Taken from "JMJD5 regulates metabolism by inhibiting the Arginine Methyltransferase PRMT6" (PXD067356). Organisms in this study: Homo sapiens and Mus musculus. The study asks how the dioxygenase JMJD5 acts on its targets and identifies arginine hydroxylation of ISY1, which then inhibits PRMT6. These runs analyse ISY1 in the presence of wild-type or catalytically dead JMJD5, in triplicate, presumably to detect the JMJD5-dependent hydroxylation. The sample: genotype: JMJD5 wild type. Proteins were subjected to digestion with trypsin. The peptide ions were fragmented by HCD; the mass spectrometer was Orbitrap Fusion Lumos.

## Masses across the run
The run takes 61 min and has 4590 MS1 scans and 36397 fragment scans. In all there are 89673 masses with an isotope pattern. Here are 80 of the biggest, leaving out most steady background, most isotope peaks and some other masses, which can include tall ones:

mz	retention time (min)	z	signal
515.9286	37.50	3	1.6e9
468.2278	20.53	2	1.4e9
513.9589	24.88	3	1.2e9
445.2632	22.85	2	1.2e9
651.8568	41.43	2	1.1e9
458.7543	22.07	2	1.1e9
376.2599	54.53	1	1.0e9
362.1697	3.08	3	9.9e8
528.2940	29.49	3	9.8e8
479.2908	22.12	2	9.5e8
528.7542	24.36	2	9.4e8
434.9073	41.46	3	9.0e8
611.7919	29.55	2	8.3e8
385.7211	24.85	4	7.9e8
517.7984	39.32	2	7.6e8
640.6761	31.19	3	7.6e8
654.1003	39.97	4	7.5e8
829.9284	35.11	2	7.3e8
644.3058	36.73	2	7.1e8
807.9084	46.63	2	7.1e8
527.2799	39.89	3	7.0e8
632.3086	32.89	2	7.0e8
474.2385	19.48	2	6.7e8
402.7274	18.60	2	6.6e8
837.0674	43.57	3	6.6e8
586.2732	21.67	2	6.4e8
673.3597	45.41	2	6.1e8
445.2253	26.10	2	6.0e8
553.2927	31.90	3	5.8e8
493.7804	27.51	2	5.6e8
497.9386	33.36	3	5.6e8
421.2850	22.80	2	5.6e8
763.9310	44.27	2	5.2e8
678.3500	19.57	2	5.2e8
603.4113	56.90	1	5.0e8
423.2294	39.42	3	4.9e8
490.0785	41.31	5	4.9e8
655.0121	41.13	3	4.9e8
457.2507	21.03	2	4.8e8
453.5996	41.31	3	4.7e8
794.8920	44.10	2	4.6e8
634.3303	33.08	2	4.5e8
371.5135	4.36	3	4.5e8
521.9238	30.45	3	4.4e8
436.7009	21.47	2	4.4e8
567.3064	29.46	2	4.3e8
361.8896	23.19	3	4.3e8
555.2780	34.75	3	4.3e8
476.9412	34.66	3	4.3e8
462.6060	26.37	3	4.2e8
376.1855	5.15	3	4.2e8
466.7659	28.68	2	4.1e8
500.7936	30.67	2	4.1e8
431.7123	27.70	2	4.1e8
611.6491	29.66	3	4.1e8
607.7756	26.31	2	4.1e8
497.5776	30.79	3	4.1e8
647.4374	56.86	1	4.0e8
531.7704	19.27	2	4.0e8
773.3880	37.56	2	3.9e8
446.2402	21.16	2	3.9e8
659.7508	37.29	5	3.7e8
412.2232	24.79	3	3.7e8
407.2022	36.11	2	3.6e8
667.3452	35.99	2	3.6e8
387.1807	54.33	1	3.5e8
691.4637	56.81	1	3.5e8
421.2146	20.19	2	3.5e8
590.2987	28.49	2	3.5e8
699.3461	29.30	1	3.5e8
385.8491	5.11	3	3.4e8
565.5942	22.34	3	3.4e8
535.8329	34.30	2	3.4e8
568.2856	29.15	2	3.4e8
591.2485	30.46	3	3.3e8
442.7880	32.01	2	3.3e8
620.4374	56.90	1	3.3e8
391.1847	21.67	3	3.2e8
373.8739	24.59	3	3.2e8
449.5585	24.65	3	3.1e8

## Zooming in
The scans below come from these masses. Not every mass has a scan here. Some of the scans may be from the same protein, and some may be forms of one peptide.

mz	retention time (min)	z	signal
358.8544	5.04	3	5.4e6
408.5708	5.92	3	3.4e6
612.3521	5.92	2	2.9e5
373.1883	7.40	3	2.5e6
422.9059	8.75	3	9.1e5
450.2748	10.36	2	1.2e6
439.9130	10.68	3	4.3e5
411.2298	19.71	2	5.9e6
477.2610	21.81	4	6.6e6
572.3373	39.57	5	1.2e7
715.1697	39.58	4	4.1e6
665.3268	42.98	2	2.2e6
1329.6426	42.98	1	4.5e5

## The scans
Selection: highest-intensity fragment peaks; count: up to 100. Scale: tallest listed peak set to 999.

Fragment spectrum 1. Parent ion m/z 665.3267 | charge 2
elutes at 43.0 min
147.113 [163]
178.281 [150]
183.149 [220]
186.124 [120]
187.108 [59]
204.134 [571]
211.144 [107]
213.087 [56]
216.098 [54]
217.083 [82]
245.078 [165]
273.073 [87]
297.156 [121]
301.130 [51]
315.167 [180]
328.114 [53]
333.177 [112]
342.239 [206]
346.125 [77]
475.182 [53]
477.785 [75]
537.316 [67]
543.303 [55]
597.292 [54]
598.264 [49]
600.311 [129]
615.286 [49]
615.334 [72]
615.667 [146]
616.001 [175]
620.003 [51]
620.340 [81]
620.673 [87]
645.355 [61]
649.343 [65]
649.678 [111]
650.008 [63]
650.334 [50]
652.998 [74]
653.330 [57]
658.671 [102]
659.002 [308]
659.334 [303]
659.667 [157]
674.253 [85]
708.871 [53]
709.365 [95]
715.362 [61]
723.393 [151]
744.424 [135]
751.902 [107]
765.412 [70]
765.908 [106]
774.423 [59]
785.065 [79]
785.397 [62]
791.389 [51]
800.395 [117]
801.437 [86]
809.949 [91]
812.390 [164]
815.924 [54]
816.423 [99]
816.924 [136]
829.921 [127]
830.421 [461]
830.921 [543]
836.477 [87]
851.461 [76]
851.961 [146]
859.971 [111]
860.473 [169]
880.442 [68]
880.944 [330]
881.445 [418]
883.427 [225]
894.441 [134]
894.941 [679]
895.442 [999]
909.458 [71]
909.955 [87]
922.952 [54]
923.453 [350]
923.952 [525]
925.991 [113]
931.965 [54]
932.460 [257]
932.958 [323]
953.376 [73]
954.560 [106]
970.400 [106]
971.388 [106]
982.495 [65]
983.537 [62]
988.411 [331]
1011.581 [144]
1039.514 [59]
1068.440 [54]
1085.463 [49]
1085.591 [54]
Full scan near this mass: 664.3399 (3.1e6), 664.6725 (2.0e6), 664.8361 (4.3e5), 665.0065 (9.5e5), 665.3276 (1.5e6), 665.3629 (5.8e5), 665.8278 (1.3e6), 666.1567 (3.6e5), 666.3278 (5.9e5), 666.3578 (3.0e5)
Assignment: GASVNWNGSDPIL (90%)
Peak labels:
| m/z | ion |
|---|---|
| 216.098 | b3 |
| 297.156 | b4-H2O |
| 315.167 | b4 |
| 342.239 | y3 |
| 598.264 | b6-NH3 |
| 615.286 | b6 |
| 715.362 | y7 |
| 883.427 | y8-H2O |
| 970.400 | b10-H2O |
| 971.388 | b10-NH3 |
| 988.411 | b10 |
| 1068.440 | b11-NH3 |
| 1085.463 | b11 |

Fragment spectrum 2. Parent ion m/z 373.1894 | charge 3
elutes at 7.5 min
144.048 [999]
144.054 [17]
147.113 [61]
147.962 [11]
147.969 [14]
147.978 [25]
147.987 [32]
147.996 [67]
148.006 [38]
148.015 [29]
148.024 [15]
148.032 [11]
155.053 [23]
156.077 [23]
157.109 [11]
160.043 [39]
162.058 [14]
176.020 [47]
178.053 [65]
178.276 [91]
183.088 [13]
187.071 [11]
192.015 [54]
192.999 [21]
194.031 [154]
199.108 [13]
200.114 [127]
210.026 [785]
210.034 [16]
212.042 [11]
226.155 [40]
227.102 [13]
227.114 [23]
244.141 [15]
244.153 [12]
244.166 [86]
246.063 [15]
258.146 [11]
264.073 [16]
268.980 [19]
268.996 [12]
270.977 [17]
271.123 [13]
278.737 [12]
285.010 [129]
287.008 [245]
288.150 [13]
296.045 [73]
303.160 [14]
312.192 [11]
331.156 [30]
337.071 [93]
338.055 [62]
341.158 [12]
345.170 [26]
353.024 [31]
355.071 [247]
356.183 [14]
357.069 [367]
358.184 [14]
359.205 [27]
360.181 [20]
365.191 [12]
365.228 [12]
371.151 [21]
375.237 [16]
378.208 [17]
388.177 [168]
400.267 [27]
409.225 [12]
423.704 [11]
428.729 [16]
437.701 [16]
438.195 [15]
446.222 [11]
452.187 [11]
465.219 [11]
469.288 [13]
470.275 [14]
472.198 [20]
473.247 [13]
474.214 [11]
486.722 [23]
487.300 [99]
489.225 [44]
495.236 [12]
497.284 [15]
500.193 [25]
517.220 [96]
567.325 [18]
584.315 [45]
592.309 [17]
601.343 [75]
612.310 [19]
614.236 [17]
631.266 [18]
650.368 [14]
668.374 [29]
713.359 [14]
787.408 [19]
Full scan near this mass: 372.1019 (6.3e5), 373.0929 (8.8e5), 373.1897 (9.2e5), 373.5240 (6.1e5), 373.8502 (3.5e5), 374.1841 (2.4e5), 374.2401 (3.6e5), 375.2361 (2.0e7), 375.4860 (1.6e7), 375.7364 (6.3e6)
Assignment: [Carbamyl]-RMGENSRPK (85%)
Peak labels:
| m/z | ion |
|---|---|
| 147.113 | y1 |
| 200.114 | b1 |
| 226.155 | y2-H2O |
| 244.153 | y4++ |
| 244.166 | y2 |
| 303.160 | a2 |
| 331.156 | b2 |
| 360.181 | a3 |
| 371.151 | b3-NH3 |
| 388.177 | b3 |
| 400.267 | y3 |
| 437.701 | b7++ |
| 469.288 | y4-H2O |
| 470.275 | y4-NH3 |
| 487.300 | y4 |
| 489.225 | a4 |
| 500.193 | b4-NH3 |
| 517.220 | b4 |
| 584.315 | y5-NH3 |
| 601.343 | y5 |
| 614.236 | b5-NH3 |
| 631.266 | b5 |
| 713.359 | y6-NH3 |
| 787.408 | y7 |

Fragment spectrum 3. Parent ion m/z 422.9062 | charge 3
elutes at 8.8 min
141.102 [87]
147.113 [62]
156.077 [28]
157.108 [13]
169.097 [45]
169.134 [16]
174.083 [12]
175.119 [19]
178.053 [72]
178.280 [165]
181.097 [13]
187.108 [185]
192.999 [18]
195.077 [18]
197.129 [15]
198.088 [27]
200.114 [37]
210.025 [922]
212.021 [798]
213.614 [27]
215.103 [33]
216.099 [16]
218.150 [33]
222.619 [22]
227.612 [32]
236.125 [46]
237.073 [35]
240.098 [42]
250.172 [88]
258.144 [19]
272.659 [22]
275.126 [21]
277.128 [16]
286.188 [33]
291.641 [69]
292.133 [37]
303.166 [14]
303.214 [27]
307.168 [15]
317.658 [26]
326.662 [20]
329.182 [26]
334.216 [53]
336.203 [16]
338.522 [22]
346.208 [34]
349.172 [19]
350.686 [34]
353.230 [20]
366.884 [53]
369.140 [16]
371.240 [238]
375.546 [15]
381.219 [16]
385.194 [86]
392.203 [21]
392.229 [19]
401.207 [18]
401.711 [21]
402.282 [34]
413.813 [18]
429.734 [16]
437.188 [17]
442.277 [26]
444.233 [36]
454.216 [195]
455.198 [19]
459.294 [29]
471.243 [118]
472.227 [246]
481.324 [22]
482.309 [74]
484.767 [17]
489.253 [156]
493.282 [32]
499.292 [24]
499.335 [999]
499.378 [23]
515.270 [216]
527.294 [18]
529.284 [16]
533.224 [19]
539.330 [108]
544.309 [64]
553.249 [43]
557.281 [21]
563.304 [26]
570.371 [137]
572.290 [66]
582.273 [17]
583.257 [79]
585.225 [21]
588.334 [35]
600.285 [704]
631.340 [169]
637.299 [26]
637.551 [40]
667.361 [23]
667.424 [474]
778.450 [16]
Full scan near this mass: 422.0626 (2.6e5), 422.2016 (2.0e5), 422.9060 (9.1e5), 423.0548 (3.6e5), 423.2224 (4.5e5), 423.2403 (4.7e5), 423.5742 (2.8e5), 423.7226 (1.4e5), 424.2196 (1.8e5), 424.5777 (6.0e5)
Assignment: [Carbamyl]-RQGSQPAPVRK (85%)
Peak labels:
| m/z | ion |
|---|---|
| 141.102 | int PA-CO |
| 147.113 | y1 |
| 156.077 | b2-NH3++ |
| 169.097 | int PA |
| 169.134 | int PV-CO |
| 197.129 | int PV |
| 198.088 | int SQ-H2O |
| 200.114 | b1 |
| 216.099 | int SQ |
| 227.612 | b4-H2O++ |
| 250.172 | y4++ |
| 286.188 | y2-NH3 |
| 291.641 | b5-H2O++ |
| 292.133 | b5-NH3++ |
| 303.214 | y2 |
| 334.216 | y6++ |
| 349.172 | b6++ |
| 353.230 | int PVR |
| 385.194 | b3 |
| 402.282 | y3 |
| 444.233 | a4 |
| 454.216 | b4-H2O |
| 455.198 | b4-NH3 |
| 472.227 | b4 |
| 481.324 | y4-H2O |
| 482.309 | y4-NH3 |
| 499.335 | y4 |
| 570.371 | y5 |
| 572.290 | a5 |
| 582.273 | b5-H2O |
| 583.257 | b5-NH3 |
| 600.285 | b5 |
| 667.424 | y6 |
| 778.450 | y7-NH3 |

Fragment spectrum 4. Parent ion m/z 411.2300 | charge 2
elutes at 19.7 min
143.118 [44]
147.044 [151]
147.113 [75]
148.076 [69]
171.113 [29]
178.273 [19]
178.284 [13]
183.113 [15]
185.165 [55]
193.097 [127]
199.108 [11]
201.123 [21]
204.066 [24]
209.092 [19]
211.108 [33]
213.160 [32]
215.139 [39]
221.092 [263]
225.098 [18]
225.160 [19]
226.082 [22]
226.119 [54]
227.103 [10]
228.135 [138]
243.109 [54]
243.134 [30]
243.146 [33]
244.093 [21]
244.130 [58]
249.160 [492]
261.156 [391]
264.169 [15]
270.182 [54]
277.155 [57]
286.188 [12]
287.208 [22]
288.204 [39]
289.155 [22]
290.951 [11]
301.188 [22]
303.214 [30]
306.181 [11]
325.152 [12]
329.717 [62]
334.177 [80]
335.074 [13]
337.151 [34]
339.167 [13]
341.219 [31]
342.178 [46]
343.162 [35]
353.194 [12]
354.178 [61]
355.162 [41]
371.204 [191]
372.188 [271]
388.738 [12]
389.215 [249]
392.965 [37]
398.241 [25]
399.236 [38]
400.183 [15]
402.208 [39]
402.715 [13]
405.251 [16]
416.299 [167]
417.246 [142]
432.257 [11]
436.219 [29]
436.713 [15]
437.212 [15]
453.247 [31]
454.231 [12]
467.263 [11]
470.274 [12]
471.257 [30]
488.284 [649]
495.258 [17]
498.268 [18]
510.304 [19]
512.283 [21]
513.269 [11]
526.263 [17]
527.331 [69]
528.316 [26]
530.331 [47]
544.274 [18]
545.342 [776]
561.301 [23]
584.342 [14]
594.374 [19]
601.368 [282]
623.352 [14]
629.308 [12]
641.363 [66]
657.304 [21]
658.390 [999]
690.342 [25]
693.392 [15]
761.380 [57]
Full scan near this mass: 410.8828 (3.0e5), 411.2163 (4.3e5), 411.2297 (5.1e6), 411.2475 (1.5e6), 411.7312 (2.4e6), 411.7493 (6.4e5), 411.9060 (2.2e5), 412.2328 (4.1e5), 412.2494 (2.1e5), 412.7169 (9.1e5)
Assignment: YGIVQNK (99%)
Peak labels:
| m/z | ion |
|---|---|
| 143.118 | int GI-CO |
| 147.113 | y1 |
| 171.113 | int GI |
| 185.165 | int IV-CO |
| 193.097 | a2 |
| 213.160 | int IV |
| 221.092 | b2 |
| 228.135 | int VQ |
| 243.109 | int QN |
| 243.146 | y2-H2O |
| 244.130 | y2-NH3 |
| 261.156 | y2 |
| 270.182 | int GIV |
| 301.188 | y5++ |
| 306.181 | a3 |
| 334.177 | b3 |
| 341.219 | int IVQ |
| 342.178 | int VQN |
| 371.204 | y3-H2O |
| 372.188 | y3-NH3 |
| 389.215 | y3 |
| 398.241 | int GIVQ |
| 402.715 | precursor-NH3++ |
| 470.274 | y4-H2O |
| 471.257 | y4-NH3 |
| 488.284 | y4 |
| 544.274 | b5-NH3 |
| 561.301 | b5 |
| 584.342 | y5-NH3 |
| 601.368 | y5 |
| 641.363 | y6-NH3 |
| 658.390 | y6 |

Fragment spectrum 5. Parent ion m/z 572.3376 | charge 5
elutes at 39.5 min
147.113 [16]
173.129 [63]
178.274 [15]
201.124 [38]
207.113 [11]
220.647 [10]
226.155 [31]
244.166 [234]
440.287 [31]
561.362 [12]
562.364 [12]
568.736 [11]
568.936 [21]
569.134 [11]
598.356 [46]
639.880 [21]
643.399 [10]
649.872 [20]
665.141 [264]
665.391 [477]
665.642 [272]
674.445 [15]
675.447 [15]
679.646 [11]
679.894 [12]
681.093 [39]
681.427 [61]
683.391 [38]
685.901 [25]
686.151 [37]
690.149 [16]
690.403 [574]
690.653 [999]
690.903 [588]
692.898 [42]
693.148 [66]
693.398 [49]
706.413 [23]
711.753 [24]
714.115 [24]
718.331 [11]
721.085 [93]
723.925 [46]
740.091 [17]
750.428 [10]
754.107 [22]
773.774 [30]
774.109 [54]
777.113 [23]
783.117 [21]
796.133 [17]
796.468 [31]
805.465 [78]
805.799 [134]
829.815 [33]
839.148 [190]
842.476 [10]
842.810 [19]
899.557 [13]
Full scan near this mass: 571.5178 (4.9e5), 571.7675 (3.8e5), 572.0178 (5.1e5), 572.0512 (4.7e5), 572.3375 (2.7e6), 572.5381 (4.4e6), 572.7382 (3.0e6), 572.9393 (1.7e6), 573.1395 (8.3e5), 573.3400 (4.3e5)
Assignment: VTGRC[Carbamidomethyl]GSVLVRLIPAPRGTGIVSAPVPK (99%)
Peak labels:
| m/z | ion |
|---|---|
| 147.113 | y1 |
| 173.129 | a2 |
| 201.124 | b2 |
| 220.647 | y4++ |
| 226.155 | y2-H2O |
| 244.166 | y2 |
| 440.287 | y4 |
| 568.736 | precursor-H2O^5 |
| 568.936 | precursor-NH3^5 |
| 569.134 | precursor-NH3^5 isotope |
| 598.356 | y6 |
| 639.880 | y13++ |
| 643.399 | y19+++ |
| 649.872 | b12++ |
| 681.093 | y20+++ |
| 681.427 | y20+++ isotope |
| 683.391 | b20+++ |
| 706.413 | b13++ |
| 714.115 | y21+++ |
| 718.331 | b7 |
| 721.085 | b21+++ |
| 723.925 | y15++ |
| 754.107 | b22+++ |
| 783.117 | b23+++ |
| 839.148 | b25+++ |

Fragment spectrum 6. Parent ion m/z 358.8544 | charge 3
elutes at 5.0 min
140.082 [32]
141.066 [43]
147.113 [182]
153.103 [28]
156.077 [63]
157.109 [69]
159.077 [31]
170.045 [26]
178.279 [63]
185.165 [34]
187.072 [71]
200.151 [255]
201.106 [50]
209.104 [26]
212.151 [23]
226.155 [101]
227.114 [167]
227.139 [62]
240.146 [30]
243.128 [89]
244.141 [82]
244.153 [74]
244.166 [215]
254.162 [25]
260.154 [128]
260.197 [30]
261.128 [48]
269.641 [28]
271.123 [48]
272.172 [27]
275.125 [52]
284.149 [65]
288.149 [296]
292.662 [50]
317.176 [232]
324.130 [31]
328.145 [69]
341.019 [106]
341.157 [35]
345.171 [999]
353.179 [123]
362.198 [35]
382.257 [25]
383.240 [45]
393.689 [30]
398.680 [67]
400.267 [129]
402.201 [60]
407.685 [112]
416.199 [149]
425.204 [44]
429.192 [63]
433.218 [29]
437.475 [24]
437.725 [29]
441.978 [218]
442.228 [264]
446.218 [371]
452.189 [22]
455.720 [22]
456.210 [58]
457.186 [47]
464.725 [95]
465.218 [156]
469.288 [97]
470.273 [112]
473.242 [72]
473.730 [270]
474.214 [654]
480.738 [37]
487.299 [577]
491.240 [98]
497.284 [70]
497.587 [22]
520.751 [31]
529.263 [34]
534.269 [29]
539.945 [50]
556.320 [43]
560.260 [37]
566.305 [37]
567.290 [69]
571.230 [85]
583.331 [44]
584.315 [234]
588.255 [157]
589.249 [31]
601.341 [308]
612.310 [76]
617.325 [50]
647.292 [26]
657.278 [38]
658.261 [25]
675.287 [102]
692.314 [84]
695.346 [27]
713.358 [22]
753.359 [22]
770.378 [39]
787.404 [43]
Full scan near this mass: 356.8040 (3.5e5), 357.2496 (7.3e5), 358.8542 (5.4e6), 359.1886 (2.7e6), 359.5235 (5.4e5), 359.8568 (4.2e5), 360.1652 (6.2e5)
Against scan 2, the neutral mass is about 43.01 Da lighter. The peaks in common include scan 2's y1, y2, y3, y4, y4++, y5 and y7. Moved by the same mass, divided by the ion's charge: that scan's b2 to 288.149, b3 to 345.171, b4 to 474.214, b5 to 588.255, b7++ to 416.199.
Assignment: RMGENSRPK (99%)
Peak labels:
| m/z | ion |
|---|---|
| 147.113 | y1 |
| 159.077 | int GE-CO |
| 187.072 | int GE |
| 226.155 | y2-H2O |
| 227.139 | y2-NH3 |
| 244.141 | int SR |
| 244.153 | y4++ |
| 244.166 | y2 |
| 254.162 | int RP |
| 260.154 | a2 |
| 271.123 | b2-NH3 |
| 288.149 | b2 |
| 292.662 | y5-NH3++ |
| 317.176 | a3 |
| 328.145 | b3-NH3 |
| 345.171 | b3 |
| 353.179 | precursor-NH3+++ |
| 382.257 | y3-H2O |
| 383.240 | y3-NH3 |
| 400.267 | y3 |
| 407.685 | b7-NH3++ |
| 416.199 | b7++ |
| 446.218 | a4 |
| 455.720 | b8-H2O++ |
| 457.186 | b4-NH3 |
| 464.725 | b8++ |
| 469.288 | y4-H2O |
| 470.273 | y4-NH3 |
| 474.214 | b4 |
| 487.299 | y4 |
| 560.260 | a5 |
| 571.230 | b5-NH3 |
| 583.331 | y5-H2O |
| 584.315 | y5-NH3 |
| 588.255 | b5 |
| 601.341 | y5 |
| 647.292 | a6 |
| 657.278 | b6-H2O |
| 658.261 | b6-NH3 |
| 675.287 | b6 |
| 713.358 | y6-NH3 |
| 770.378 | y7-NH3 |
| 787.404 | y7 |

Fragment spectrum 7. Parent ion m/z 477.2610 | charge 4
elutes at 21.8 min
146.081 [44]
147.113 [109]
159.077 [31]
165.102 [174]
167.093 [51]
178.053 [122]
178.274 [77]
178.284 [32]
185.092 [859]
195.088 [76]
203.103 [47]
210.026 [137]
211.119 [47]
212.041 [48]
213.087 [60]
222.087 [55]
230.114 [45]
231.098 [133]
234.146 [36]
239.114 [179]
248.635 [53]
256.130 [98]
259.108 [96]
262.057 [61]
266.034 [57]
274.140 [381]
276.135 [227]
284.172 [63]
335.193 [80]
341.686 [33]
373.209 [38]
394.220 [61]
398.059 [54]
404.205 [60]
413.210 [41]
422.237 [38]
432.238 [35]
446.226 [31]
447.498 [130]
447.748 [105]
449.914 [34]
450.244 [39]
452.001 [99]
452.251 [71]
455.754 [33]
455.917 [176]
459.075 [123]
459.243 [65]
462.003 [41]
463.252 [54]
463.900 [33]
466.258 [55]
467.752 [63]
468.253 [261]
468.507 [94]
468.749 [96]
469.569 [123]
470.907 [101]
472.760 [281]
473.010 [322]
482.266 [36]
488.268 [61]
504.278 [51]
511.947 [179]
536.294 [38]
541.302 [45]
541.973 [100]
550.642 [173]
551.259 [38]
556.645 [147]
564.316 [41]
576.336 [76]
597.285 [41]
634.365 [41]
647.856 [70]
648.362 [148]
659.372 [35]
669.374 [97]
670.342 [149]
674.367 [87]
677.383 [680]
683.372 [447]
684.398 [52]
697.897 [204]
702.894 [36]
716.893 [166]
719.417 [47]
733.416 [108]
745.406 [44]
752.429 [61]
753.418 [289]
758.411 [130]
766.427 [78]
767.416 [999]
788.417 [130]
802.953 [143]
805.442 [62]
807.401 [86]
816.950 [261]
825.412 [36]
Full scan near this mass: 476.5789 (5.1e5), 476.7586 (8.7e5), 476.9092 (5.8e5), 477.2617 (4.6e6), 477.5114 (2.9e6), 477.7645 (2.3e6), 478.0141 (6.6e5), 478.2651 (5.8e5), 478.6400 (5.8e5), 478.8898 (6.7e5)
Assignment: THTRVSVQRTQAPAVATT[Dehydrated] (45%) or THTRVSVQRTQAPAVAT[Dehydrated]T (45%)
Peak labels (top candidate):
| m/z | ion |
|---|---|
| 185.092 | y2-H2O |
| 203.103 | y2 |
| 211.119 | a2 |
| 230.114 | int TQ |
| 239.114 | b2 |
| 248.635 | b4++ |
| 256.130 | y3-H2O |
| 274.140 | y3 |
| 341.686 | b6++ |
| 373.209 | y4 |
| 432.238 | b11+++ |
| 452.001 | y17++++ |
| 452.251 | y17++++ isotope |
| 455.917 | b12+++ |
| 472.760 | precursor-H2O++++ |
| 473.010 | precursor-NH3++++ |
| 488.268 | b13+++ |
| 511.947 | b14+++ |
| 541.302 | y6 |
| 556.645 | y16+++ |
| 647.856 | b11++ |
| 674.367 | b12-H2O++ |
| 683.372 | b12++ |
| 758.411 | b14-H2O++ |
| 767.416 | b14++ |
| 816.950 | b15++ |

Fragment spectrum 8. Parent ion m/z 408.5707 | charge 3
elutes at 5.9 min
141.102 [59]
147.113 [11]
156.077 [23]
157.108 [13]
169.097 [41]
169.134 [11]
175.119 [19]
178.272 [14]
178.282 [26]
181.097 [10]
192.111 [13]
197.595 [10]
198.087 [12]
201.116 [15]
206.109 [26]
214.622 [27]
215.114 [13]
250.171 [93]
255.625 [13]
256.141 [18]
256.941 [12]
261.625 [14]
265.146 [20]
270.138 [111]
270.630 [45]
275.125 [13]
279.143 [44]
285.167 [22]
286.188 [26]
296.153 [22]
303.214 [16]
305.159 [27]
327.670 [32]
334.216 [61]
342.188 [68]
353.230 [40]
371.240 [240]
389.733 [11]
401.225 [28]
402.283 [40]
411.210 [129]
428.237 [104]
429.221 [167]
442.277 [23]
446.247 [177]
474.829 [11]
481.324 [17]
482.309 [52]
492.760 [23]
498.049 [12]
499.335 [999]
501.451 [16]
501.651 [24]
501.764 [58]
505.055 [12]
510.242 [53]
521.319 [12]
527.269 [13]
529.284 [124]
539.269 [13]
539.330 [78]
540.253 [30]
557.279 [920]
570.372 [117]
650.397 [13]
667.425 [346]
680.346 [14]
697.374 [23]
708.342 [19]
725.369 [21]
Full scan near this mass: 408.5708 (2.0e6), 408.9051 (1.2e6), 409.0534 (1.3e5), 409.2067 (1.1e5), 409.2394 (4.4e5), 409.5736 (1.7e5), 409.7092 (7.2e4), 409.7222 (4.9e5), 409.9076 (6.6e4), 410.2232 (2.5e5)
Relative to scan 3, the neutral mass is about 43.01 Da lighter. The peaks in common include that scan's y1, y2, y3, y4, y4++, y5, y6 and y6++. Moved by the same mass, divided by the ion's charge: that scan's b3 to 342.188, b4 to 429.221, b5 to 557.279, b6++ to 327.670.
Assignment: RQGSQPAPVRK (99%)
Peak labels:
| m/z | ion |
|---|---|
| 141.102 | int PA-CO |
| 147.113 | y1 |
| 169.097 | int PA |
| 206.109 | b4-H2O++ |
| 215.114 | b4++ |
| 250.171 | y4++ |
| 270.138 | b5-H2O++ |
| 270.630 | b5-NH3++ |
| 279.143 | b5++ |
| 285.167 | b2 |
| 286.188 | y2-NH3 |
| 303.214 | y2 |
| 327.670 | b6++ |
| 334.216 | y6++ |
| 342.188 | b3 |
| 353.230 | int PVR |
| 389.733 | y7-NH3++ |
| 401.225 | a4 |
| 402.283 | y3 |
| 411.210 | b4-H2O |
| 429.221 | b4 |
| 481.324 | y4-H2O |
| 482.309 | y4-NH3 |
| 499.335 | y4 |
| 521.319 | int PAPVR |
| 529.284 | a5 |
| 539.269 | b5-H2O |
| 540.253 | b5-NH3 |
| 557.279 | b5 |
| 570.372 | y5 |
| 650.397 | y6-NH3 |
| 667.425 | y6 |
| 697.374 | a7 |
| 708.342 | b7-NH3 |
| 725.369 | b7 |

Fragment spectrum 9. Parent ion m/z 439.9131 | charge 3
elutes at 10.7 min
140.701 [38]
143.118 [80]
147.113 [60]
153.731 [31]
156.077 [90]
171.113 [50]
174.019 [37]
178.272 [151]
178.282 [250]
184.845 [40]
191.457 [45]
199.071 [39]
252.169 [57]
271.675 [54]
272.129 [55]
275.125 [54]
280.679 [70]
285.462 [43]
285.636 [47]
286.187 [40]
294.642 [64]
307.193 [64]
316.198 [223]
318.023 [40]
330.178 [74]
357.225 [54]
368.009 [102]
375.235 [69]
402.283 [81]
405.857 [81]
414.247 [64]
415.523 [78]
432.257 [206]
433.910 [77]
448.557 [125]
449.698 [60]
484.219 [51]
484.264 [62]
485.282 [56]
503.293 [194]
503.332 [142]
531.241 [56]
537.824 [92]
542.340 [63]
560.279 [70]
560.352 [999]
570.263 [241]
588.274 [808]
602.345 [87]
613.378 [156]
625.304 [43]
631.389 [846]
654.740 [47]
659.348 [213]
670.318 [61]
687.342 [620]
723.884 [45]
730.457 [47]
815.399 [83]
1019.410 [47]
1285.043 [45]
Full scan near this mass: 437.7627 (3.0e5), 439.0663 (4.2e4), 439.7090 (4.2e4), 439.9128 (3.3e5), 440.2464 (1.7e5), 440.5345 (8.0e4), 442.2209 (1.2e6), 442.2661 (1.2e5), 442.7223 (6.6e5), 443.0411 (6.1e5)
Assignment: NERTSVAGTVRK (99%)
Peak labels:
| m/z | ion |
|---|---|
| 143.118 | int VA-CO |
| 147.113 | y1 |
| 171.113 | int VA |
| 252.169 | y4++ |
| 271.675 | y5-H2O++ |
| 280.679 | y5++ |
| 285.636 | b5-H2O++ |
| 286.187 | y2-NH3 |
| 294.642 | b5++ |
| 307.193 | y6-H2O++ |
| 316.198 | y6++ |
| 357.225 | int TVR |
| 402.283 | y3 |
| 414.247 | int GTVR |
| 433.910 | precursor-H2O+++ |
| 484.219 | b4-NH3 |
| 503.332 | y4 |
| 537.824 | y10++ |
| 542.340 | y5-H2O |
| 560.279 | a5 |
| 560.352 | y5 |
| 570.263 | b5-H2O |
| 588.274 | b5 |
| 602.345 | y11++ |
| 613.378 | y6-H2O |
| 631.389 | y6 |
| 659.348 | a6 |
| 670.318 | b6-NH3 |
| 687.342 | b6 |
| 730.457 | y7 |
| 815.399 | b8 |

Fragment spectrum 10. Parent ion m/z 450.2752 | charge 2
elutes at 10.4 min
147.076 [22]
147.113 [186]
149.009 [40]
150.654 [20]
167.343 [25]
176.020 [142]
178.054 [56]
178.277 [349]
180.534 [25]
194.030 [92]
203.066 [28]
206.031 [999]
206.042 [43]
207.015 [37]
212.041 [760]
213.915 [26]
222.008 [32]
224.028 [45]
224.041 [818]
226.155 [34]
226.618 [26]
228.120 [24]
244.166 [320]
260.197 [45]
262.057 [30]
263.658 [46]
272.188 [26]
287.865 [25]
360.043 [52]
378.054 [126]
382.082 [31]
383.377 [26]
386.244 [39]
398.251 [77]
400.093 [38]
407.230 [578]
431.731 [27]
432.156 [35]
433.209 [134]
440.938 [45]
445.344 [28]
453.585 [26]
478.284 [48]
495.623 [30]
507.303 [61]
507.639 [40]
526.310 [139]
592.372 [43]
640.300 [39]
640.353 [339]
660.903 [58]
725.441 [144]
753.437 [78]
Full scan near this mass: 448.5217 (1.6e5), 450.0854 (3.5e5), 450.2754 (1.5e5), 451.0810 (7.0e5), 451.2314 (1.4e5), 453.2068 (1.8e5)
Assignment: unassigned

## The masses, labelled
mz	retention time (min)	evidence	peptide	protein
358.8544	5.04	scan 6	RMGENSRPK	MINDY4
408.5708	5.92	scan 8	RQGSQPAPVRK	MINDY4
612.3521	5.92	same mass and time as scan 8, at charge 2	RQGSQPAPVRK	MINDY4
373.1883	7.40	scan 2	[Carbamyl]-RMGENSRPK	MINDY4
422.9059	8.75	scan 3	[Carbamyl]-RQGSQPAPVRK	MINDY4
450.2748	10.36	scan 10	unknown	-
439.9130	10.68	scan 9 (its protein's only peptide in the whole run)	NERTSVAGTVRK	SIRT1 (rests on one peptide)
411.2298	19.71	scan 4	YGIVQNK	MINDY4
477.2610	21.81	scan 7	THTRVSVQRTQAPAVATT[Dehydrated] (site uncertain)	RPS2
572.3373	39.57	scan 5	VTGRC[Carbamidomethyl]GSVLVRLIPAPRGTGIVSAPVPK	RPS2
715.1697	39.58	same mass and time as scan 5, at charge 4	VTGRC[Carbamidomethyl]GSVLVRLIPAPRGTGIVSAPVPK	RPS2
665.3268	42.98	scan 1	GASVNWNGSDPIL	MINDY4
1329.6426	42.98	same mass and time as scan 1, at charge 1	GASVNWNGSDPIL	MINDY4

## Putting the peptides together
- Scans 1, 2, 3, 4, 6 and 8: 4 peptides of Probable ubiquitin carboxyl-terminal hydrolase MINDY-4 (MINDY4, Q4G0A6). These scans cover residues 195-203, 349-359, 446-452 and 745-757 of its 757 residues.
- Scans 5 and 7: 2 peptides of Small ribosomal subunit protein uS5 (RPS2, P15880). These scans cover residues 184-211 and 276-293 of its 293 residues.